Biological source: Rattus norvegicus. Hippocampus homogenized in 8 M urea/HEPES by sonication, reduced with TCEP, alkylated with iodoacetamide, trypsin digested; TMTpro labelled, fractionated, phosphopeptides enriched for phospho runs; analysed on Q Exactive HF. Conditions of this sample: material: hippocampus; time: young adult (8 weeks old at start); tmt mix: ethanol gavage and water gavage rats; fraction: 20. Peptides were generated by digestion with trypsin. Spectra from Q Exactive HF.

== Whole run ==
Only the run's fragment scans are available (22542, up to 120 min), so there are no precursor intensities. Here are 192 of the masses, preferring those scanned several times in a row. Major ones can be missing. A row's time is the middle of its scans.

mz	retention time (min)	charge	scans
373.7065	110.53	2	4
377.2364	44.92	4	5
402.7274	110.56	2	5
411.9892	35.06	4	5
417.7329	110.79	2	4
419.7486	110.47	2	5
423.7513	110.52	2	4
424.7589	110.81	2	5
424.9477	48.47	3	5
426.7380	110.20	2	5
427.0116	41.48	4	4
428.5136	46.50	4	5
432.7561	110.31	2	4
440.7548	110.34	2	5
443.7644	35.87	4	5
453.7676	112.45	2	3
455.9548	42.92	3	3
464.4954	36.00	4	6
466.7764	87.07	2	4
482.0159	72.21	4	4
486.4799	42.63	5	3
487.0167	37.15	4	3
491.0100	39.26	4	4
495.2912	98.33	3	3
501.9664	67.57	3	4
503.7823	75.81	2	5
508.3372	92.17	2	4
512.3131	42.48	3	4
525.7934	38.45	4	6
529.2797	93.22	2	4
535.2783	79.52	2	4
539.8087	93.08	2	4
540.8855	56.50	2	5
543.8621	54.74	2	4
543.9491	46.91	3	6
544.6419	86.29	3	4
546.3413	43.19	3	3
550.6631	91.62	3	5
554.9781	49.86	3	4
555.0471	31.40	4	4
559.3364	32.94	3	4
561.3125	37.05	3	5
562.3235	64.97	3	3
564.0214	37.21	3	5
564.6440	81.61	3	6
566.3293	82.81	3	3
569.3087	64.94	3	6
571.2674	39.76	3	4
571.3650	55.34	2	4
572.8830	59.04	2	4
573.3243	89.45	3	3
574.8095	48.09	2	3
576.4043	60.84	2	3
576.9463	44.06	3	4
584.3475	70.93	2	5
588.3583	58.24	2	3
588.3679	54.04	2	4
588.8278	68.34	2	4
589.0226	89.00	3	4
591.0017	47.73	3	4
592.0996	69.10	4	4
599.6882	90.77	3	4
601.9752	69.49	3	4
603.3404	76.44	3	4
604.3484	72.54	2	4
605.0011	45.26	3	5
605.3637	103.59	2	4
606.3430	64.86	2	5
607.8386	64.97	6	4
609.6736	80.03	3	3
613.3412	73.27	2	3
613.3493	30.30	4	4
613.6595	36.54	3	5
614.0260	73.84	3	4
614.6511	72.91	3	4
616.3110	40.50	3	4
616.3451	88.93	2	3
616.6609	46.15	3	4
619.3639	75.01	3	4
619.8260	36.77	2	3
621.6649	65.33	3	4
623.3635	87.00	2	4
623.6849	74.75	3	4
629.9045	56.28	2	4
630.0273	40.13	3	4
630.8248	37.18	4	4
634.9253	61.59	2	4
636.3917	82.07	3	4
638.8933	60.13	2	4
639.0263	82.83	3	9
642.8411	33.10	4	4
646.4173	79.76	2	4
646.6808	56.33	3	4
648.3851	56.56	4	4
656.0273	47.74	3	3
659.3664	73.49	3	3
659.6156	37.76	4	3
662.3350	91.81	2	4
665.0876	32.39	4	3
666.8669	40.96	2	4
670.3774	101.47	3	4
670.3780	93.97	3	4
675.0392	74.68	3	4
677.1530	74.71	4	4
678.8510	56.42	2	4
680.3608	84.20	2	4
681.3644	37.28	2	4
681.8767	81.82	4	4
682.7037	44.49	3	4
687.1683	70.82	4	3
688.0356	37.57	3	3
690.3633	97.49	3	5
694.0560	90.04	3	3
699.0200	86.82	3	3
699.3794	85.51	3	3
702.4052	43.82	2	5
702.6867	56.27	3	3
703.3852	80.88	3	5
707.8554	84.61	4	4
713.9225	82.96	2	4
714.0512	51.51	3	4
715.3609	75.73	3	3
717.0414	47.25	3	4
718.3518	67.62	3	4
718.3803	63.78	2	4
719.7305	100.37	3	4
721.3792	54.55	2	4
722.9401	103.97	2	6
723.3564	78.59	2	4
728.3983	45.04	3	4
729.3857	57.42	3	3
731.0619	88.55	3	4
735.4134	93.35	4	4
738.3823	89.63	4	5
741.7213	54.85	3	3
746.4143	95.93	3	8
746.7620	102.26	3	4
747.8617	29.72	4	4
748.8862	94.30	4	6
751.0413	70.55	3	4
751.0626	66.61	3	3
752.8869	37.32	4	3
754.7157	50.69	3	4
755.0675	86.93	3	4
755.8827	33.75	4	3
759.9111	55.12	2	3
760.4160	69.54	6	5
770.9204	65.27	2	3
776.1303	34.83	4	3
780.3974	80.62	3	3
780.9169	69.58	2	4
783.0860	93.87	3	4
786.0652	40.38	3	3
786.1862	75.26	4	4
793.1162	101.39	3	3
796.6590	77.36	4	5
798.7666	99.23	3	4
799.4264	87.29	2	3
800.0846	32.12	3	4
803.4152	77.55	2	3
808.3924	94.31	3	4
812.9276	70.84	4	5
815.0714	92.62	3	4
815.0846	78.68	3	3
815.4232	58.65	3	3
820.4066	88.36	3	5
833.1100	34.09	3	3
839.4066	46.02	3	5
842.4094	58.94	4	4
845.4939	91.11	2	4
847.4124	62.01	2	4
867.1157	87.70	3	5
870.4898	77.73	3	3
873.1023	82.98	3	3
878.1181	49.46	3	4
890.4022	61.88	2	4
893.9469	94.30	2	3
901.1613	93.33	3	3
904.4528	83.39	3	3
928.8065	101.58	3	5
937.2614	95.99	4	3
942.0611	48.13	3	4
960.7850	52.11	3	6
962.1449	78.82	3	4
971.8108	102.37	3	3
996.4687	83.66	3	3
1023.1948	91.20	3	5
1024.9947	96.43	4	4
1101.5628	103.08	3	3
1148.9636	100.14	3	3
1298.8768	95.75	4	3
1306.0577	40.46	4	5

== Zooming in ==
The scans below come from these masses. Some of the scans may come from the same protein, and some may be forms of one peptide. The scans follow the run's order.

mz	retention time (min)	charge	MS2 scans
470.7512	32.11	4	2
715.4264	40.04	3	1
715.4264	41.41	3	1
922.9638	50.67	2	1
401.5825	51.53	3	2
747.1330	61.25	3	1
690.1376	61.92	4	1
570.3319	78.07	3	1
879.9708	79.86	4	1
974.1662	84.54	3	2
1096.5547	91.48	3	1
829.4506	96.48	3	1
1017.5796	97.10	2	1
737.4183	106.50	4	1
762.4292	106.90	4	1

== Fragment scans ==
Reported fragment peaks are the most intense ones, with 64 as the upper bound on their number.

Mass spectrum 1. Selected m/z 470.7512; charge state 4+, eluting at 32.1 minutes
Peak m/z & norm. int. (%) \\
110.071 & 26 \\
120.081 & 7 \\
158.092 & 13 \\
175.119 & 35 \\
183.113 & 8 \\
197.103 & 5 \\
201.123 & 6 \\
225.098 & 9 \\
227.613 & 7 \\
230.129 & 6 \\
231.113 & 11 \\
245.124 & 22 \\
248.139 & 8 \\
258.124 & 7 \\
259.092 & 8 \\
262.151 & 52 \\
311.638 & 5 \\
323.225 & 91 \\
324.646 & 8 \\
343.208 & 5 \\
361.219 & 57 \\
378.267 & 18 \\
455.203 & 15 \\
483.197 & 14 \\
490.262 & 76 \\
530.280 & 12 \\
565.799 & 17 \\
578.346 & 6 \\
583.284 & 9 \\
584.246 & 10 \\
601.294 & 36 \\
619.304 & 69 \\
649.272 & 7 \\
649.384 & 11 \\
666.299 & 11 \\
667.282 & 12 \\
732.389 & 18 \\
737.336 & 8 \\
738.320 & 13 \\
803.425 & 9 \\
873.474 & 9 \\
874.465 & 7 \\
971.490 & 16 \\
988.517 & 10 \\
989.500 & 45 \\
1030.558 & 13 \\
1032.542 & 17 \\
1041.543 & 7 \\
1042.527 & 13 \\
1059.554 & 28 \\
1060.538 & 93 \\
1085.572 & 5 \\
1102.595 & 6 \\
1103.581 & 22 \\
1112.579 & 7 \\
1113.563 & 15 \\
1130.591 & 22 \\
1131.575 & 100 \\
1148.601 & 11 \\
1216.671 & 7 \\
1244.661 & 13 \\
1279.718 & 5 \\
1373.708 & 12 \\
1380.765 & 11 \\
Leading candidate: (tmtpro)-QFSHTTAALEEVSR
Confidence in the match: confident
Protein: Reticulon-3 (Rtn3, Q6RJR6)
Fragment ions:
  1131.58 b8-NH3
  1060.54 b7-NH3
  490.26 y4
  619.30 y5
  361.22 y3
  262.15 y2
  989.50 b6-NH3
  601.29 y5-H2O
  175.12 y1
  1059.55 b7-H2O
  110.07 Imm-H
  245.12 y2-NH3
  1130.59 b8-H2O
  732.39 y6
  565.80 b8-H2O^2
  158.09 y1-NH3
  1244.66 b9-NH3
  530.28 b7-H2O^2
  1373.71 b10-NH3
  1148.60 b8
  988.52 b6-H2O
  803.43 y7
  225.10 int. SH
  259.09 int. EE
  874.47 y8
  120.08 Imm-F
  343.21 y3-H2O
  197.10 int. SH-CO

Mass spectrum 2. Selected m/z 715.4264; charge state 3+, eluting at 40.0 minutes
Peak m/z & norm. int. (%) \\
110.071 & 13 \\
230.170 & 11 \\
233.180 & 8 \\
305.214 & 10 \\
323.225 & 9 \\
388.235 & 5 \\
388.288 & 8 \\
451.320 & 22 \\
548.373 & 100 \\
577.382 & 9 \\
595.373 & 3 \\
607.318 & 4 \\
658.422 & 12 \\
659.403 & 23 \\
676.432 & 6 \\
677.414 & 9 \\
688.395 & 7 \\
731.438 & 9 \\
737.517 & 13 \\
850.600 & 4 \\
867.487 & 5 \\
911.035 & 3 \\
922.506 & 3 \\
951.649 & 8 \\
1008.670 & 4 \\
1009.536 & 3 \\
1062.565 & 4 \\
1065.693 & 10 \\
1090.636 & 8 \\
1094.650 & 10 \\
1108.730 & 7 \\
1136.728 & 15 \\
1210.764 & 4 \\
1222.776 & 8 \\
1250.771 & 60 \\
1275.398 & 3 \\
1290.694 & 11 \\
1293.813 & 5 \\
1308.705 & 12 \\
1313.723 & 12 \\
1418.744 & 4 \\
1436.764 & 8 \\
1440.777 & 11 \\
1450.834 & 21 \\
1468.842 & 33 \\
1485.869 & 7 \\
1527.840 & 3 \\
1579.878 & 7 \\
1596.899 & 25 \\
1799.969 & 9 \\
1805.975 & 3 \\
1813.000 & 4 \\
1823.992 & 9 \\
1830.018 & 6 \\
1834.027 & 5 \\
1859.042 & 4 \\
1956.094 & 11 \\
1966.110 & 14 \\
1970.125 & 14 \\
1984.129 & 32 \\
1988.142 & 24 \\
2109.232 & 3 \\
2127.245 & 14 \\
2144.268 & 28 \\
Leading candidate: (tmtpro)-K(tmtpro)LTGGANW(diox)QPK(tmtpro)
Confidence in the match: probable
Protein: Clathrin coat assembly protein AP180 (Snap91, Q05140)
Fragment ions:
  548.37 y2
  1250.77 b7
  1468.84 b8
  2144.27 parent
  1596.90 b9
  659.40 y3-NH3
  451.32 y1
  1450.83 b8-H2O
  1136.73 b6
  737.52 b1
  658.42 y3-H2O
  1065.69 b5
  305.21 cleaved tag
  1222.78 a7
  951.65 b3
  1579.88 b9-NH3
  1108.73 a6
  676.43 y3
  1008.67 b4
  850.60 b2

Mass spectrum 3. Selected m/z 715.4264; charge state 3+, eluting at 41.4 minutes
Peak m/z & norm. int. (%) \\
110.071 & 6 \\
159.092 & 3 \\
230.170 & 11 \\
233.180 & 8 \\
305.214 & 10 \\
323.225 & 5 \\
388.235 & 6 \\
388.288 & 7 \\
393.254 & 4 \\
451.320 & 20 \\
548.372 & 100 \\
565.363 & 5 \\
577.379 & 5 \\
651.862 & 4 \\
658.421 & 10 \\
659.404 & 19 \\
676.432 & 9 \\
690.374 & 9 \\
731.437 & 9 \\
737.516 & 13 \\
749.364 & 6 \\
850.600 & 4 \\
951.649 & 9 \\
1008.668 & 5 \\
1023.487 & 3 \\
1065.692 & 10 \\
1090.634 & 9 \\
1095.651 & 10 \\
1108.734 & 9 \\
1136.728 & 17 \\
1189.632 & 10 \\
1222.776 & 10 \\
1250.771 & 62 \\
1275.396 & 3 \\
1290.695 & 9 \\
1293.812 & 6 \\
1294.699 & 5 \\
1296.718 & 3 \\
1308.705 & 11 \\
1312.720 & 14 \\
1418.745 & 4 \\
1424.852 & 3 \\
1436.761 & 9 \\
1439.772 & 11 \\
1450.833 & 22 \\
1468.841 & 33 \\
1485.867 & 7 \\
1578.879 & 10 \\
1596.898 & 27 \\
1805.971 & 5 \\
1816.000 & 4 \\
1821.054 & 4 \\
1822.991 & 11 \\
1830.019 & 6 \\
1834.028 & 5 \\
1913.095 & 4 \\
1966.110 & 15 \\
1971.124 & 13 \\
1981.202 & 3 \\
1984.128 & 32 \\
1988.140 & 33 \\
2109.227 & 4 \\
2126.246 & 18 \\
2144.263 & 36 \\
Same precursor as scan 2. Recurring here: scan 2's b5, b6, b7, b8, b9, y1, y2 and y3.
Leading candidate: (tmtpro)-K(tmtpro)LTGGANW(diox)QPK(tmtpro)
Confidence in the match: probable
Protein: Clathrin coat assembly protein AP180 (Snap91, Q05140)
Fragment ions:
  548.37 y2
  1250.77 b7
  2144.26 parent
  1468.84 b8
  1596.90 b9
  1450.83 b8-H2O
  451.32 y1
  659.40 y3-NH3
  1136.73 b6
  737.52 b1
  1222.78 a7
  305.21 cleaved tag
  1065.69 b5
  658.42 y3-H2O
  1578.88 b9-H2O
  951.65 b3
  676.43 y3
  1108.73 a6
  1008.67 b4
  850.60 b2
  159.09 Imm-W

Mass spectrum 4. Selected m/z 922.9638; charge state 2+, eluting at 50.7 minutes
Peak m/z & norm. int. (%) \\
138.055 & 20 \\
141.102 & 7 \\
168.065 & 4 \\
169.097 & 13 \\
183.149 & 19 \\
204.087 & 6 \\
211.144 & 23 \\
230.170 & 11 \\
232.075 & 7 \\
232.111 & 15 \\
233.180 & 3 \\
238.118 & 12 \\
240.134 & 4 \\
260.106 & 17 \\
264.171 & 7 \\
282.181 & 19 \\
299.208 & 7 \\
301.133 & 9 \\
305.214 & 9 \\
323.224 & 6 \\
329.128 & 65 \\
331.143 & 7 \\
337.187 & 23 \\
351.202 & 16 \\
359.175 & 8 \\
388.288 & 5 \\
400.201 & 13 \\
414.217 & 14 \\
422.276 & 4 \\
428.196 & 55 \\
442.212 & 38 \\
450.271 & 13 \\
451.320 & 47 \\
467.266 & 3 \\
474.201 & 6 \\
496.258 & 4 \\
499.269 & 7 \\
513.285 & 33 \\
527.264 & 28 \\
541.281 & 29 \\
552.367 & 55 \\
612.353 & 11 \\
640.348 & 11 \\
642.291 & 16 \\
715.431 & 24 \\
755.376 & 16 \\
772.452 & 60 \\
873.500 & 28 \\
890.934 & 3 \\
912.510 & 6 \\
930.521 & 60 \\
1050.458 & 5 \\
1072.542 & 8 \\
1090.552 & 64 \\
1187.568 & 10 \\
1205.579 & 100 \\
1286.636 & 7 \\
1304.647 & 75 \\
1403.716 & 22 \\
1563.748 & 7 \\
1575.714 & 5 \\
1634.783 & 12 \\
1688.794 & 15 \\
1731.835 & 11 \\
Leading candidate: LPAC(cam)VVDC(cam)GTGYTK(tmtpro)
Confidence in the match: confident
Protein: Actin-related protein 3 (Actr3, Q4V7C7)
Fragment ions:
  1205.58 y8
  1304.65 y9
  329.13 int. PAC(cam)
  1090.55 y7
  930.52 y6
  772.45 y4
  428.20 int. PAC(cam)V
  552.37 y2
  451.32 y1
  442.21 b4
  513.29 a5
  541.28 b5
  527.26 int. PAC(cam)VV
  873.50 y5
  715.43 y3
  211.14 b2
  1403.72 y10
  183.15 a2
  282.18 b3
  260.11 int. C(cam)V
  755.38 b7
  642.29 int. PAC(cam)VVD
  232.11 int. C(cam)V-CO
  414.22 a4
  169.10 int. PA
  1634.78 y12
  640.35 b6
  612.35 a6
  1731.84 y13
  1187.57 y8-H2O
  305.21 cleaved tag
  359.18 int. C(cam)VV
  1072.54 y7-H2O
  331.14 int. AC(cam)V
  1563.75 y11
  1286.64 y9-H2O
  264.17 b3-H2O
  232.08 int. AC(cam)
  141.10 int. PA-CO
  912.51 y6-H2O
  474.20 int. C(cam)VVD

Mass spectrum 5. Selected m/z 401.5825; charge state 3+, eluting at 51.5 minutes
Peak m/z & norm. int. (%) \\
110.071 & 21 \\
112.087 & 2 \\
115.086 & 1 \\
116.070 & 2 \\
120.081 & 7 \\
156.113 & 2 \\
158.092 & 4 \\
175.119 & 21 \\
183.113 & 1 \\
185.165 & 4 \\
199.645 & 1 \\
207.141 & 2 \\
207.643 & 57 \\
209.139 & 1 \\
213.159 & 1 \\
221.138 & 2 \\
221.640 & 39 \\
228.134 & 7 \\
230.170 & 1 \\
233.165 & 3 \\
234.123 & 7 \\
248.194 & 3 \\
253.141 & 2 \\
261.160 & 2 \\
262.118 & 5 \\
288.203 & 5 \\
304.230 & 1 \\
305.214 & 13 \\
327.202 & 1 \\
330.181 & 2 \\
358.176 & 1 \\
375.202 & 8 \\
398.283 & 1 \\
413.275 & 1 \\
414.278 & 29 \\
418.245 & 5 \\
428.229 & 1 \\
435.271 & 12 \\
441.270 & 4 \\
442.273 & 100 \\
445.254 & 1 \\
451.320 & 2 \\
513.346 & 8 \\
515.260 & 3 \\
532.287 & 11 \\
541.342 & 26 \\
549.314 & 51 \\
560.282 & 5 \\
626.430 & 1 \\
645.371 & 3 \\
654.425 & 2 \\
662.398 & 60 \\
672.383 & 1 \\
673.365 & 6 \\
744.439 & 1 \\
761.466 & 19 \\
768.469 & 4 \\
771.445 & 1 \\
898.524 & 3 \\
Leading candidate: (tmtpro)-HVLNFLR
Confidence in the match: confident
Protein: Potassium channel tetramerization domain containing 4 (Kctd4, D3ZXL9)
Fragment ions:
  442.27 b1
  662.40 y5
  549.31 y4
  221.64 b1^2
  414.28 a1
  541.34 b2
  175.12 y1
  110.07 Imm-H
  761.47 y6
  305.21 cleaved tag
  435.27 y3
  532.29 y4-NH3
  513.35 a2
  375.20 int. LNF
  228.13 int. LN
  234.12 int. NF-CO
  120.08 Imm-F
  262.12 int. NF
  288.20 y2
  418.25 y3-NH3
  158.09 y1-NH3
  768.47 b4
  185.17 int. VL-CO
  645.37 y5-NH3
  233.17 int. FL-CO
  112.09 Imm-R-NH3
  654.43 b3
  261.16 int. FL
  626.43 a3
  213.16 int. VL
  327.20 int. VLN
  744.44 y6-NH3

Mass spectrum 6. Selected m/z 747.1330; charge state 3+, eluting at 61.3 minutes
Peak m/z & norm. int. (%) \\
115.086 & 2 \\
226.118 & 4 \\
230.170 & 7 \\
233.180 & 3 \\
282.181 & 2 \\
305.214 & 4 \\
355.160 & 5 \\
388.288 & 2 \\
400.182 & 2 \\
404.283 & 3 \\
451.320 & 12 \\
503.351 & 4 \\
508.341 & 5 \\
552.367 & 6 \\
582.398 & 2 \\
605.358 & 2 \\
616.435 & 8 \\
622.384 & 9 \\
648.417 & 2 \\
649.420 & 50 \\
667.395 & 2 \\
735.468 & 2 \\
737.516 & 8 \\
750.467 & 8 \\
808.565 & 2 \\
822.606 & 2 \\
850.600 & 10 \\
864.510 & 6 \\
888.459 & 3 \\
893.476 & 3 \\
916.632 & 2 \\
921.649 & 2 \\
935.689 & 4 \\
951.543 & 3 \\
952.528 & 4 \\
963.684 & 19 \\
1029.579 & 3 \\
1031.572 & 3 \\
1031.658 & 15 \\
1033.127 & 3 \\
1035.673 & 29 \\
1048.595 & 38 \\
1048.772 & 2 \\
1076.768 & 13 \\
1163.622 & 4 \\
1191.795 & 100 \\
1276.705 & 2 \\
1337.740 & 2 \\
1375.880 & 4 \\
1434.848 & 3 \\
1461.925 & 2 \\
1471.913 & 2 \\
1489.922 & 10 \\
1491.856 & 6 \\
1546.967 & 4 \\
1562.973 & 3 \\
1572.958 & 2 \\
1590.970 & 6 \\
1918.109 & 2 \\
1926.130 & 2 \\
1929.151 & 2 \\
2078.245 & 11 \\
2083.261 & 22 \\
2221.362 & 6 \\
Leading candidate: (tmtpro)-K(tmtpro)LLLDPSNTPTK(tmtpro)
Confidence in the match: confident
Protein: Ragulator complex protein LAMTOR1 (Lamtor1, Q6P791)
Fragment ions:
  1191.80 b5
  649.42 y3
  1048.60 y7
  963.68 b3
  1076.77 b4
  451.32 y1
  1489.92 b8
  850.60 b2
  750.47 y4
  737.52 b1
  1590.97 b9
  552.37 y2
  864.51 y5
  1375.88 b7
  1163.62 y8
  305.21 cleaved tag
  935.69 a3
  1031.57 y7-NH3
  951.54 y6
  1562.97 a9
  1461.93 a8
  1471.91 b8-H2O
  1572.96 b9-H2O
  1048.77 a4
  1276.71 y9
  822.61 a2
  400.18 int. PSNT

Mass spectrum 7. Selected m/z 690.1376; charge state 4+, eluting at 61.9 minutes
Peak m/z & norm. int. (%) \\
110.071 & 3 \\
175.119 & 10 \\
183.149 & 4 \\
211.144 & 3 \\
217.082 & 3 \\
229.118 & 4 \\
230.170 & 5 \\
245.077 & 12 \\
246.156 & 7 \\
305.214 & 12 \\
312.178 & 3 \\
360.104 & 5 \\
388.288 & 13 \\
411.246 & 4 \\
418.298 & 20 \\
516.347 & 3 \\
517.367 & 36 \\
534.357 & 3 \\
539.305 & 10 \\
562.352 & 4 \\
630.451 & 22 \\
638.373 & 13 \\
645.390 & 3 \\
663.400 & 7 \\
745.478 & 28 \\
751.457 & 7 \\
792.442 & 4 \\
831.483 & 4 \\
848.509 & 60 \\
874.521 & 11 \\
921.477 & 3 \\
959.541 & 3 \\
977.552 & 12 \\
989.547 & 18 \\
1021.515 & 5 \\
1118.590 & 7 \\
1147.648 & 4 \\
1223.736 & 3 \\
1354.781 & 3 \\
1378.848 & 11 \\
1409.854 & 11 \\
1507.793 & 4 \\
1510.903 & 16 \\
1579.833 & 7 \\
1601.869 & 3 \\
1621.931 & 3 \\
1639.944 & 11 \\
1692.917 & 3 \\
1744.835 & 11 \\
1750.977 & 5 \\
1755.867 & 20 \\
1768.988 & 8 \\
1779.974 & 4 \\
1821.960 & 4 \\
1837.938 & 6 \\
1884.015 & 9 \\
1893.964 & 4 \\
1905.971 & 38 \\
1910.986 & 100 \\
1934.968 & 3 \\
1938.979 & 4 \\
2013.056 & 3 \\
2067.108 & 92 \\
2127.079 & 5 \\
Leading candidate: (tmtpro)-LVLDEDEETK(tmtpro)EPLVQVHR
Confidence in the match: confident
Protein: Transcriptional regulator ATRX (Atrx, A0A8I6GFB1)
Fragment ions:
  848.51 y7
  517.37 b2
  745.48 b4
  630.45 b3
  418.30 b1
  989.55 b6
  1510.90 y10
  638.37 y5
  977.55 y8
  305.21 cleaved tag
  245.08 int. DE
  874.52 b5
  1639.94 y11
  1409.85 y9
  175.12 y1
  539.31 y4
  1884.02 y13
  1768.99 y12
  1118.59 b7
  751.46 y6
  663.40 int. ETK(tmtpro)
  1750.98 y12-H2O
  360.10 int. DED
  562.35 int. K(tmtpro)E
  229.12 int. LD
  792.44 int. EETK(tmtpro)
  831.48 y7-NH3
  411.25 y3
  183.15 int. PL-CO
  959.54 y8-H2O
  217.08 int. DE-CO
  1621.93 y11-H2O
  110.07 Imm-H
  312.18 y2
  534.36 int. TK(tmtpro)
  2013.06 y14
  516.35 int. TK(tmtpro)-H2O
  645.39 int. ETK(tmtpro)-H2O
  211.14 int. PL

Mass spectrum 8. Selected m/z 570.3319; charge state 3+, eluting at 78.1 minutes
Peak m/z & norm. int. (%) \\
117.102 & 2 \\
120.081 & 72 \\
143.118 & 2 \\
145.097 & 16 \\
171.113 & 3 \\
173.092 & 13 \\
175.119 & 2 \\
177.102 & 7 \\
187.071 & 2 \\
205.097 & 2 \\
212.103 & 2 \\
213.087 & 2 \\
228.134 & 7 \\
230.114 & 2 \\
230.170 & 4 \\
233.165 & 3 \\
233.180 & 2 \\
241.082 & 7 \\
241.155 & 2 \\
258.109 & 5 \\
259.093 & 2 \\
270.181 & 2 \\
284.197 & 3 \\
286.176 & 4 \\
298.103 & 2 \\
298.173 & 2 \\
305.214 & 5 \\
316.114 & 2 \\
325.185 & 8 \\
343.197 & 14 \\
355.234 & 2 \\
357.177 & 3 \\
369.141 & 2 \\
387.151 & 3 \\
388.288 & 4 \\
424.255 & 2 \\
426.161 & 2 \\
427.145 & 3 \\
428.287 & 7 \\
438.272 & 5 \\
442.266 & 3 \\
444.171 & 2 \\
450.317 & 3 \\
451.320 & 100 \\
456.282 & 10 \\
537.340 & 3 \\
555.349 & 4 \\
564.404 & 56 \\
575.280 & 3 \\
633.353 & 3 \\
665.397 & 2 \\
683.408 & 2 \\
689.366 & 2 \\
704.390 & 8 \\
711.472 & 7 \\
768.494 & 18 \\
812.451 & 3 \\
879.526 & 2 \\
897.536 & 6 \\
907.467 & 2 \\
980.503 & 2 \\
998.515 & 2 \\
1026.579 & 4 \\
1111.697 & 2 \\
Leading candidate: TALGIVQEEGFLK(tmtpro)
Confidence in the match: confident
Protein: Mitochondrial uncoupling protein 4 (Slc25a27, Q9EPH5)
Fragment ions:
  451.32 y1
  120.08 Imm-F
  564.40 y2
  768.49 y4
  145.10 a2
  343.20 b4
  173.09 b2
  456.28 b5
  325.19 b4-H2O
  241.08 int. EE-H2O
  177.10 int. GF-CO
  228.13 int. VQ
  711.47 y3
  428.29 a5
  897.54 y5
  258.11 int. QE
  305.21 cleaved tag
  438.27 b5-H2O
  555.35 b6
  1026.58 y6
  286.18 b3
  284.20 int. LGI
  537.34 b6-H2O
  387.15 int. QEE
  357.18 int. VQE
  812.45 b8
  171.11 int. LG
  444.17 int. QEEG
  143.12 int. LG-CO
  187.07 int. EG
  270.18 int. GIV
  980.50 b10-H2O
  259.09 int. EE
  316.11 int. EEG
  683.41 b7
  230.11 int. QE-CO
  369.14 int. QEE-H2O
  355.23 int. ALGI
  205.10 int. GF
  298.10 int. EEG-H2O
  665.40 b7-H2O
  998.52 b10
  879.53 y5-H2O

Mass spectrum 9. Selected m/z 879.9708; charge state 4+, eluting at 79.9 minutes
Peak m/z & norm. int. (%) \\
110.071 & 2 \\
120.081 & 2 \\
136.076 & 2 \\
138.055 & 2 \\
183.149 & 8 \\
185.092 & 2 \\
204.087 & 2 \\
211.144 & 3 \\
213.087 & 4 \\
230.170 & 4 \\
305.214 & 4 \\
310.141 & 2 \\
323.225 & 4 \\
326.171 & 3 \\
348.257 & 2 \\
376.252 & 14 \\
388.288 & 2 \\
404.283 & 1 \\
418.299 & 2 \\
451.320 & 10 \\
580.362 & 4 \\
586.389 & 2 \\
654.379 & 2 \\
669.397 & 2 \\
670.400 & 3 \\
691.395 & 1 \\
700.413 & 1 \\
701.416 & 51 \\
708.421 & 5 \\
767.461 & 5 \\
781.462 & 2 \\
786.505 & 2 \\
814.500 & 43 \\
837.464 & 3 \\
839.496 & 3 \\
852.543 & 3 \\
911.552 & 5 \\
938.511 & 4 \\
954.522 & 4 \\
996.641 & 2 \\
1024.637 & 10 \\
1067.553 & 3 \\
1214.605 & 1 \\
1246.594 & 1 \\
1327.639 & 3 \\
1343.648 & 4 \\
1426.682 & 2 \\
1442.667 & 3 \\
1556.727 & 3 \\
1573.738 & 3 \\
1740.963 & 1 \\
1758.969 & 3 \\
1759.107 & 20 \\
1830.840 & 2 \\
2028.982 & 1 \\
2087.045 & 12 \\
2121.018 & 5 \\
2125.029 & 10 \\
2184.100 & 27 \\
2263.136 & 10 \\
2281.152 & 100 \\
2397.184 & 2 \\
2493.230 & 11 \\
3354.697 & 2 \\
Leading candidate: (tmtpro)-APLDIPIPDPPPK(tmtpro)DDEMETEQEK(tmtpro)
Confidence in the match: confident
Protein: Proteasome activator complex subunit 2 (Psme2, Q63798)
Fragment ions:
  2281.15 y14
  701.42 b4
  814.50 b5
  2184.10 y13
  376.25 b1
  2087.05 y12
  2493.23 y16
  2263.14 y14-H2O
  1024.64 b7
  451.32 y1
  183.15 int. PL-CO
  911.55 b6
  708.42 y3
  213.09 int. PD
  580.36 y2
  938.51 y5
  954.52 int. PPPK(tmtpro)DD
  305.21 cleaved tag
  839.50 int. PPPK(tmtpro)D
  211.14 int. PL
  1067.55 y6
  837.46 y4
  1442.67 y9
  326.17 int. PLD
  1327.64 y8
  586.39 b3
  996.64 a7
  786.51 a5
  348.26 a1
  185.09 int. PD-CO
  310.14 int. PDP
  691.40 y3-NH3

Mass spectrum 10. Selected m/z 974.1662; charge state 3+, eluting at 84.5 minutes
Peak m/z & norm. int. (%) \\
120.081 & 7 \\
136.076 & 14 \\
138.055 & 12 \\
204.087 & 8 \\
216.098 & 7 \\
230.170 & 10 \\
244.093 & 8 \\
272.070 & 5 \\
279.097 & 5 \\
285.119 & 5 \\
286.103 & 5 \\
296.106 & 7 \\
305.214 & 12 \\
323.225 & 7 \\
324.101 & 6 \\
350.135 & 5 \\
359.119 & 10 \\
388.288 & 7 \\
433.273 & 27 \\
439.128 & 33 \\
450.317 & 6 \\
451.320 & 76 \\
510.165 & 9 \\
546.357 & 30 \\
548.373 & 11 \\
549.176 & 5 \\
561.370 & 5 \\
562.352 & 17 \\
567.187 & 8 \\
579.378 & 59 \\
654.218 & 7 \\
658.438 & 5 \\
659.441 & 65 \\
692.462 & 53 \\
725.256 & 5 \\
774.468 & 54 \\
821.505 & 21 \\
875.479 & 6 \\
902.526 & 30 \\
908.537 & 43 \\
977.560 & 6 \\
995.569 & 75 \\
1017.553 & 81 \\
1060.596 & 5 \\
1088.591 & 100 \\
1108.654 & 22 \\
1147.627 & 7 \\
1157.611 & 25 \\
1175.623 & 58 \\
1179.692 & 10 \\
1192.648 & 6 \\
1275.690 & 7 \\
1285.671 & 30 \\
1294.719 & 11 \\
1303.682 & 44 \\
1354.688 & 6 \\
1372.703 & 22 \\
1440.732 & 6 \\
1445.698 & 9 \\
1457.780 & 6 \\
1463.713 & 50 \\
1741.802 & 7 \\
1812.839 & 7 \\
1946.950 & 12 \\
Leading candidate: (tmtpro)-QLLDQDASQC(cam)YDALSSELQK(tmtpro)
Confidence in the match: confident
Protein: Dihydroxyacetone phosphate acyltransferase (Gnpat, Q9ES71)
Fragment ions:
  1088.59 b7
  1017.55 b6
  451.32 y1
  995.57 y6
  659.44 b3
  579.38 y2
  1175.62 b8
  774.47 b4
  692.46 y3
  1463.71 b10
  1303.68 b9
  908.54 y5
  439.13 int. C(cam)YD
  1285.67 b9-H2O
  546.36 b2
  902.53 b5
  433.27 b1
  1157.61 b8-H2O
  1108.65 y7
  821.51 y4
  562.35 y2-NH3
  136.08 Imm-Y
  305.21 cleaved tag
  1294.72 y9
  1179.69 y8
  359.12 int. DQD
  1445.70 b10-H2O
  510.17 int. C(cam)YDA
  244.09 int. DQ
  567.19 int. QC(cam)YD
  296.11 int. C(cam)Y-CO
  1741.80 b12
  216.10 int. SQ
  1275.69 a9
  1147.63 a8
  1812.84 b13
  324.10 int. C(cam)Y
  1457.78 y10
  977.56 y6-H2O
  350.14 int. YDA
  279.10 int. YD
  561.37 y2-H2O
  1060.60 a7

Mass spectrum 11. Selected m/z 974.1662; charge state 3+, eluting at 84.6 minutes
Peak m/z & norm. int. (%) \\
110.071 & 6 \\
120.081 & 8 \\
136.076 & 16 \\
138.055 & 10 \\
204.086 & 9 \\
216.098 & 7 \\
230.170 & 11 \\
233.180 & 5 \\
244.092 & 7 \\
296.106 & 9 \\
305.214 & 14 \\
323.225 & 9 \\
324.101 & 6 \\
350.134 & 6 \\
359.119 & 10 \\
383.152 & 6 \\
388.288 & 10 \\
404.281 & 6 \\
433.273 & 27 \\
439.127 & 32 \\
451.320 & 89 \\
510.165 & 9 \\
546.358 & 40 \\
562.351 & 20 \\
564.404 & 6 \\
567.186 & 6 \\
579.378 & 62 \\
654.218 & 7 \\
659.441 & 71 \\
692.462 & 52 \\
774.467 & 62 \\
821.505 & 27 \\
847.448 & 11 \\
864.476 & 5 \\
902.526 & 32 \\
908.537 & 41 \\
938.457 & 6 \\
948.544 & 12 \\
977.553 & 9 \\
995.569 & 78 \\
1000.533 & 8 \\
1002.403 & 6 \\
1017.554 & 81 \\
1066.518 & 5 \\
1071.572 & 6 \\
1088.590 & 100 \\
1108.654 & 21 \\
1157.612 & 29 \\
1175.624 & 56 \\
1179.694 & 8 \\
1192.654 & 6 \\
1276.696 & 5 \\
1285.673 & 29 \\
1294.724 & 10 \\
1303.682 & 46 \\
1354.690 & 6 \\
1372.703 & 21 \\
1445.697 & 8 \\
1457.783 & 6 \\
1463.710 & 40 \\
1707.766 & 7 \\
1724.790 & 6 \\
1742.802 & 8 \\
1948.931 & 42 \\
The same precursor as scan 10 and at about the same time. Recurring here: that scan's y3, y4, y5, y6, y7, y8, y9 and y10.
Leading candidate: (tmtpro)-QLLDQDASQC(cam)YDALSSELQK(tmtpro)
Confidence in the match: confident
Protein: Dihydroxyacetone phosphate acyltransferase (Gnpat, Q9ES71)
Fragment ions:
  1088.59 b7
  451.32 y1
  1017.55 b6
  995.57 y6
  659.44 b3
  579.38 y2
  774.47 b4
  1175.62 b8
  692.46 y3
  1303.68 b9
  908.54 y5
  546.36 b2
  1463.71 b10
  902.53 b5
  439.13 int. C(cam)YD
  1157.61 b8-H2O
  1285.67 b9-H2O
  821.51 y4
  433.27 b1
  1108.65 y7
  562.35 y2-NH3
  136.08 Imm-Y
  305.21 cleaved tag
  1294.72 y9
  359.12 int. DQD
  977.55 y6-H2O
  510.17 int. C(cam)YDA
  296.11 int. C(cam)Y-CO
  1179.69 y8
  1445.70 b10-H2O
  1000.53 b6-NH3
  216.10 int. SQ
  244.09 int. DQ
  567.19 int. QC(cam)YD
  1071.57 b7-NH3
  1724.79 b12-NH3
  1457.78 y10
  324.10 int. C(cam)Y
  350.13 int. YDA
  1276.70 y9-H2O

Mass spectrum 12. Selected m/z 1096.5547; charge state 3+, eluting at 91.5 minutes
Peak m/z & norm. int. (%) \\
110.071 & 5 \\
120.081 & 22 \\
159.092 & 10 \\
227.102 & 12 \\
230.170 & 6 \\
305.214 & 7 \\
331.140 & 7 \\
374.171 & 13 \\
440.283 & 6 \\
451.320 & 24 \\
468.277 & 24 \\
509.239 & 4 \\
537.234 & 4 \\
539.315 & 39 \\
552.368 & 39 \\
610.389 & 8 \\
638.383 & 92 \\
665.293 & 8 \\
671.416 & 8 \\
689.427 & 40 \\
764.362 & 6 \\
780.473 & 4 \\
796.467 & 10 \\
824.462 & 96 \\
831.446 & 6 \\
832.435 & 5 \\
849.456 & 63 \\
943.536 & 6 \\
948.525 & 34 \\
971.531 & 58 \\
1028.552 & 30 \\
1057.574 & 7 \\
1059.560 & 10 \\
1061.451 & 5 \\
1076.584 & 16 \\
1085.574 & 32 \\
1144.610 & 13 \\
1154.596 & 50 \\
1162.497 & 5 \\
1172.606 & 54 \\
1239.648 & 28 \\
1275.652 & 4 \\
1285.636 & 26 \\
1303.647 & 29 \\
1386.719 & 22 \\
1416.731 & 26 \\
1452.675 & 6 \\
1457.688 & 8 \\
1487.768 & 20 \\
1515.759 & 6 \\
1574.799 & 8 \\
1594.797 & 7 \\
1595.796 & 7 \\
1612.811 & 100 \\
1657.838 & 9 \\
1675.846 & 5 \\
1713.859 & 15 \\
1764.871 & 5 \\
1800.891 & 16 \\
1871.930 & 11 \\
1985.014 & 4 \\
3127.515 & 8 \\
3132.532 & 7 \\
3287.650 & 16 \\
Leading candidate: (tmtpro)-YAVWFGGSMLASTPEFYQVC(cam)HTK(tmtpro)
Confidence in the match: confident
Protein: Actin-related protein 3 (Actr3, Q4V7C7)
Fragment ions:
  1612.81 y10
  824.46 b4
  638.38 b3
  849.46 y4
  971.53 b5
  1172.61 b8
  1154.60 b8-H2O
  689.43 y3
  539.32 b2
  552.37 y2
  948.53 y5
  1085.57 b7
  1028.55 b6
  1303.65 b9
  1239.65 y7
  1285.64 b9-H2O
  1416.73 b10
  451.32 y1
  468.28 b1
  1386.72 y8
  120.08 Imm-F
  1487.77 b11
  1076.58 y6
  1800.89 y12
  3287.65 parent
  1713.86 y11
  1144.61 a8
  374.17 int. PEF
  227.10 int. PE
  1871.93 y13
  1059.56 y6-NH3
  796.47 a4
  159.09 Imm-W
  1657.84 b13-H2O
  1574.80 b12
  665.29 int. PEFYQ
  671.42 y3-H2O
  610.39 a3
  1595.80 y10-NH3
  1057.57 a7
  1594.80 y10-H2O
  305.21 cleaved tag
  831.45 y4-H2O
  1515.76 y9
  440.28 a1
  764.36 int. PEFYQV
  943.54 a5
  110.07 Imm-H
  1675.85 b13
  832.44 y4-NH3
  1985.01 y14
  537.23 int. PEFY
  1275.65 a9

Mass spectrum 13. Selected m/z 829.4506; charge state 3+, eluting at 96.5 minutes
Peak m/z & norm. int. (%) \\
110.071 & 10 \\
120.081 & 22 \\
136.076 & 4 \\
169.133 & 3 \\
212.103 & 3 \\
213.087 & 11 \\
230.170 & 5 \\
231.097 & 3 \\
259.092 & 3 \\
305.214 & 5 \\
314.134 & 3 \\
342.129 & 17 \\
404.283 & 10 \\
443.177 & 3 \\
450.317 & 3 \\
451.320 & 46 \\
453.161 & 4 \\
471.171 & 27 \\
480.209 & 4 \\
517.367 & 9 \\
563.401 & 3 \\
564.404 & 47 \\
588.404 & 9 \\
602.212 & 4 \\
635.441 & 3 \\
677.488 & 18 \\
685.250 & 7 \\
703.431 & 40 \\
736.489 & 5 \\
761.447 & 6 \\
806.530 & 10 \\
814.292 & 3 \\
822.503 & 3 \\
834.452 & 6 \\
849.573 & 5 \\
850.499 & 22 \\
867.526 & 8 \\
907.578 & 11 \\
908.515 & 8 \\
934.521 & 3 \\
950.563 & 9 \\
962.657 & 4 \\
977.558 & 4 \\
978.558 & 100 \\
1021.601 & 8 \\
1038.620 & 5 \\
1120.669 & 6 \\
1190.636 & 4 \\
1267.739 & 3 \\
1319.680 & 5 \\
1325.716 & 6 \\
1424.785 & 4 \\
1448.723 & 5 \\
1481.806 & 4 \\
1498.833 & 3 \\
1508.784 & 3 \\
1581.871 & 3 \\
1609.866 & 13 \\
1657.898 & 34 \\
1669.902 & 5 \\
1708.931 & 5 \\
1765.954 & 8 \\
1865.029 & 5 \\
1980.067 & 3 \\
Leading candidate: (tmtpro)-VLADFQPDEEMTEILK(tmtpro)
Confidence in the match: confident
Protein: Breast cancer anti-estrogen resistance protein 3 homolog (Bcar3, D3ZAZ5)
Fragment ions:
  978.56 b6
  564.40 y2
  451.32 y1
  703.43 b4
  471.17 int. PDEE
  120.08 Imm-F
  850.50 b5
  677.49 y3
  342.13 int. PDE
  907.58 y5
  213.09 int. PD
  404.28 b1
  806.53 y4
  950.56 a6
  588.40 b3
  517.37 b2
  1021.60 y6-NH3
  1448.72 b10
  1319.68 b9
  1038.62 y6
  305.21 cleaved tag
  1190.64 b8
  602.21 int. PDEEM
  822.50 a5
  259.09 int. EE
  231.10 int. TE
  1508.78 y10

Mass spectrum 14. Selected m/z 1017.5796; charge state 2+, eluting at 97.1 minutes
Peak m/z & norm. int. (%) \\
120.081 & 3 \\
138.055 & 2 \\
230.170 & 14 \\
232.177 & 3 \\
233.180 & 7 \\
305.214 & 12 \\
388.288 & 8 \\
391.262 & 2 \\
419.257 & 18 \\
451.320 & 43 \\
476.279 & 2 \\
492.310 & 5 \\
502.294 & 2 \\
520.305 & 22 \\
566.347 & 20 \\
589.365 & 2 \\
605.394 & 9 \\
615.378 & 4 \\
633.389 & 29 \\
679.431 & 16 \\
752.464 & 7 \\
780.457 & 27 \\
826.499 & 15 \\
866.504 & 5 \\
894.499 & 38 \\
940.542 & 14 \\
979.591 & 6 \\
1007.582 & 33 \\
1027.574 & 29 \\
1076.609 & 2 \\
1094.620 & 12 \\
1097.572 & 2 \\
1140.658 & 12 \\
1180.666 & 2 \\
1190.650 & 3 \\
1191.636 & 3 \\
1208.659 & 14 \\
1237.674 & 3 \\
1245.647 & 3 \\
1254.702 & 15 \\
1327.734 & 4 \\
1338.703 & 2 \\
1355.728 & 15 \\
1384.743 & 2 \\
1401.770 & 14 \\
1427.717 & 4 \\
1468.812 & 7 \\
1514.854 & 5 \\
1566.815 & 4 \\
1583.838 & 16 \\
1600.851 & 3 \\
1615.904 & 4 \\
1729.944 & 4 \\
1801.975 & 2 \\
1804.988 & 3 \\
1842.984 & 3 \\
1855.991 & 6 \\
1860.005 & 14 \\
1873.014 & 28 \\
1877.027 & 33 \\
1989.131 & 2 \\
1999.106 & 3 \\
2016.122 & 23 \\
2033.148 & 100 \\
Leading candidate: (tmtpro)-NTLFNLSNFLDK(tmtpro)
Confidence in the match: confident
Protein: Clathrin coat assembly protein AP180 (Snap91, Q05140) (or a close relative)
Fragment ions:
  451.32 y1
  894.50 b5
  1007.58 b6
  633.39 b3
  1027.57 y6
  780.46 b4
  520.31 b2
  566.35 y2
  419.26 b1
  1583.84 b11
  679.43 y3
  1355.73 b9
  826.50 y4
  1254.70 y8
  940.54 y5
  1208.66 b8
  1401.77 y9
  305.21 cleaved tag
  1140.66 y7
  1094.62 b7
  605.39 a3
  1468.81 b10
  752.46 a4
  979.59 a6
  866.50 a5
  492.31 a2
  1514.85 y10
  1327.73 a9
  1615.90 y11
  1566.82 b11-NH3
  615.38 b3-H2O
  120.08 Imm-F
  1237.67 y8-NH3
  1190.65 b8-H2O
  1191.64 b8-NH3
  391.26 a1
  1338.70 b9-NH3
  1076.61 b7-H2O
  502.29 b2-H2O
  1180.67 a8
  1384.74 y9-NH3

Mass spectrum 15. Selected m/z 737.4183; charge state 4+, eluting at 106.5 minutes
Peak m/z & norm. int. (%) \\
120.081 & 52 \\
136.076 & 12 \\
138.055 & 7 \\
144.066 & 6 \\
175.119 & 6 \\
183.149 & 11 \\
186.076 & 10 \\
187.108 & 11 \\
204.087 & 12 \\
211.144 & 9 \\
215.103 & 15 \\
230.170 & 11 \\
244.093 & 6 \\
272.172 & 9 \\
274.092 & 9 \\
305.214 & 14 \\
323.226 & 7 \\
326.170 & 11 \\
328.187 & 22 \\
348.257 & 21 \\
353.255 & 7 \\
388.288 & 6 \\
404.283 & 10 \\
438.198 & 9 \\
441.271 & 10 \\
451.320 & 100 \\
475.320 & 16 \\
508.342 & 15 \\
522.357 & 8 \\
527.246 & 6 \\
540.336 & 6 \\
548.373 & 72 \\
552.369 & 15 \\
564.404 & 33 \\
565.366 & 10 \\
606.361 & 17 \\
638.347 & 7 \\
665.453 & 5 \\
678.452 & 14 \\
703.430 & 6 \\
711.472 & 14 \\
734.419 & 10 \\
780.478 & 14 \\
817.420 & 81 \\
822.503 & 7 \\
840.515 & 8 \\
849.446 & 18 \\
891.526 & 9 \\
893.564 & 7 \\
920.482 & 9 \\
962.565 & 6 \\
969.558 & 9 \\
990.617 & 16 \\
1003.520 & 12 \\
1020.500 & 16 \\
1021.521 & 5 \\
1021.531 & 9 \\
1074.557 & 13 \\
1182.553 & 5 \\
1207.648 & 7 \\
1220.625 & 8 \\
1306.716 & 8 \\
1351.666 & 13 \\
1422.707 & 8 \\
Leading candidate: (tmtpro)-FLLSGC(cam)AATVAELATFPLDLTK(tmtpro)
Confidence in the match: probable
Protein: Mitochondrial uncoupling protein 4 (Slc25a27, Q9EPH5)
Fragment ions:
  451.32 y1
  120.08 Imm-F
  990.62 y6
  552.37 y2
  780.48 y4
  305.21 cleaved tag
  678.45 b3
  326.17 int. PLD
  565.37 b2
  1306.72 b10-H2O
  1207.65 b9-H2O
  893.56 y5
  822.50 b5
  665.45 y3

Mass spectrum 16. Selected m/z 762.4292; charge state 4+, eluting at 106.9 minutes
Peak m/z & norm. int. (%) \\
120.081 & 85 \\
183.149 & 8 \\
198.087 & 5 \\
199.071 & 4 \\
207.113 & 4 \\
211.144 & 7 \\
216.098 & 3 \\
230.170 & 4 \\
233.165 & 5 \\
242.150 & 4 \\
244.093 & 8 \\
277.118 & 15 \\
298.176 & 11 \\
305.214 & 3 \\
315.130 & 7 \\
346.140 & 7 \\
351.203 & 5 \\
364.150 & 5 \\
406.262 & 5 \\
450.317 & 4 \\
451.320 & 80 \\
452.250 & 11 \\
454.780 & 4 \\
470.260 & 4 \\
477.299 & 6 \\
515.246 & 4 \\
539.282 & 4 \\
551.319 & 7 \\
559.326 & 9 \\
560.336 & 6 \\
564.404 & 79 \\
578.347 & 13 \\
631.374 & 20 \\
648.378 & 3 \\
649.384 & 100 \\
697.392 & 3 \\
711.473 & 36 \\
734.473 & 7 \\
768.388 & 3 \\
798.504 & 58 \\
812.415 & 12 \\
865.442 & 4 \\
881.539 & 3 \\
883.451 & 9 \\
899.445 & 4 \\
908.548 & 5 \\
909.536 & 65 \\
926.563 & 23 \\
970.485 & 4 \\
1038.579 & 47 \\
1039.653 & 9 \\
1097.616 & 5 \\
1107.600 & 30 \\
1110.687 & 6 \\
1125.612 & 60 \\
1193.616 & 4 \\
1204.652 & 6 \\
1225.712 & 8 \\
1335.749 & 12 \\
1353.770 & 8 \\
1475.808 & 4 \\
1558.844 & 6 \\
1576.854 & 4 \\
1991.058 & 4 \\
Leading candidate: (tmtpro)-TATALFESPLSATVQDALQSFLK(tmtpro)
Confidence in the match: confident
Protein: Regulator of microtubule dynamics protein 3 (Rmdn3, Q66H15)
Fragment ions:
  649.38 b4
  120.08 Imm-F
  451.32 y1
  564.40 y2
  909.54 b6
  1125.61 b8
  798.50 y4
  1038.58 b7
  711.47 y3
  1107.60 b8-H2O
  926.56 y5
  631.37 b4-H2O
  277.12 int. FE
  578.35 b3
  1335.75 b10
  298.18 int. SPL
  1039.65 y6
  1225.71 y8
  244.09 int. QD
  183.15 int. PL-CO
  1353.77 y9
  346.14 int. FES-H2O
  315.13 int. QDA
  211.14 int. PL
  477.30 b2
  1110.69 y7
  560.34 b3-H2O
  1204.65 b9-H2O
  406.26 b1
  1097.62 a8
  908.55 y5-H2O
  364.15 int. FES
  198.09 int. QS-H2O
  470.26 int. PLSAT
  1576.85 b13-H2O
  454.78 y5-H2O^2
  1475.81 b12-H2O
  242.15 int. LQ
  881.54 a6
  305.21 cleaved tag
  216.10 int. QS

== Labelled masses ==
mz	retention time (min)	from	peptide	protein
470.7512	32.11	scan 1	(tmtpro)-QFSHTTAALEEVSR	Rtn3
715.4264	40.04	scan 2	(tmtpro)-K(tmtpro)LTGGANW(diox)QPK(tmtpro)	Snap91
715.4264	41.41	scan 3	(tmtpro)-K(tmtpro)LTGGANW(diox)QPK(tmtpro)	Snap91
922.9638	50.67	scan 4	LPAC(cam)VVDC(cam)GTGYTK(tmtpro)	Actr3
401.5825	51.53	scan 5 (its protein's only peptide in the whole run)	(tmtpro)-HVLNFLR	Kctd4 (rests on one peptide)
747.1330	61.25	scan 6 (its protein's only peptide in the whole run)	(tmtpro)-K(tmtpro)LLLDPSNTPTK(tmtpro)	Lamtor1 (rests on one peptide)
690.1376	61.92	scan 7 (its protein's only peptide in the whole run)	(tmtpro)-LVLDEDEETK(tmtpro)EPLVQVHR	Atrx (rests on one peptide)
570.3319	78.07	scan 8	TALGIVQEEGFLK(tmtpro)	Slc25a27
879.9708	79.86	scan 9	(tmtpro)-APLDIPIPDPPPK(tmtpro)DDEMETEQEK(tmtpro)	Psme2
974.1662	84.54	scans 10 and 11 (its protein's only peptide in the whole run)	(tmtpro)-QLLDQDASQC(cam)YDALSSELQK(tmtpro)	Gnpat (rests on one peptide)
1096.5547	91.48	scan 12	(tmtpro)-YAVWFGGSMLASTPEFYQVC(cam)HTK(tmtpro)	Actr3
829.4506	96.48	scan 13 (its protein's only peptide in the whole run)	(tmtpro)-VLADFQPDEEMTEILK(tmtpro)	Bcar3 (rests on one peptide)
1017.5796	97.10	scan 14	(tmtpro)-NTLFNLSNFLDK(tmtpro)	Snap91 (or a close relative)
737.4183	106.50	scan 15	(tmtpro)-FLLSGC(cam)AATVAELATFPLDLTK(tmtpro)	Slc25a27
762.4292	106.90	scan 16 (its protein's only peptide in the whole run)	(tmtpro)-TATALFESPLSATVQDALQSFLK(tmtpro)	Rmdn3 (rests on one peptide)

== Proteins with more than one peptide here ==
- Scans 2, 3 and 14: 2 peptides of Clathrin coat assembly protein AP180 (Snap91, Q05140). These scans cover residues 101-112 and 800-810 of its 915 residues. 1 of the peptides could also come from a close relative.
- Scans 4 and 12: 2 peptides of Actin-related protein 3 (Actr3, Q4V7C7). These scans cover residues 5-18 and 375-397 of its 418 residues.
- Scans 8 and 15: 2 peptides of Mitochondrial uncoupling protein 4 (Slc25a27, Q9EPH5). These scans cover residues 22-43 and 73-85 of its 365 residues.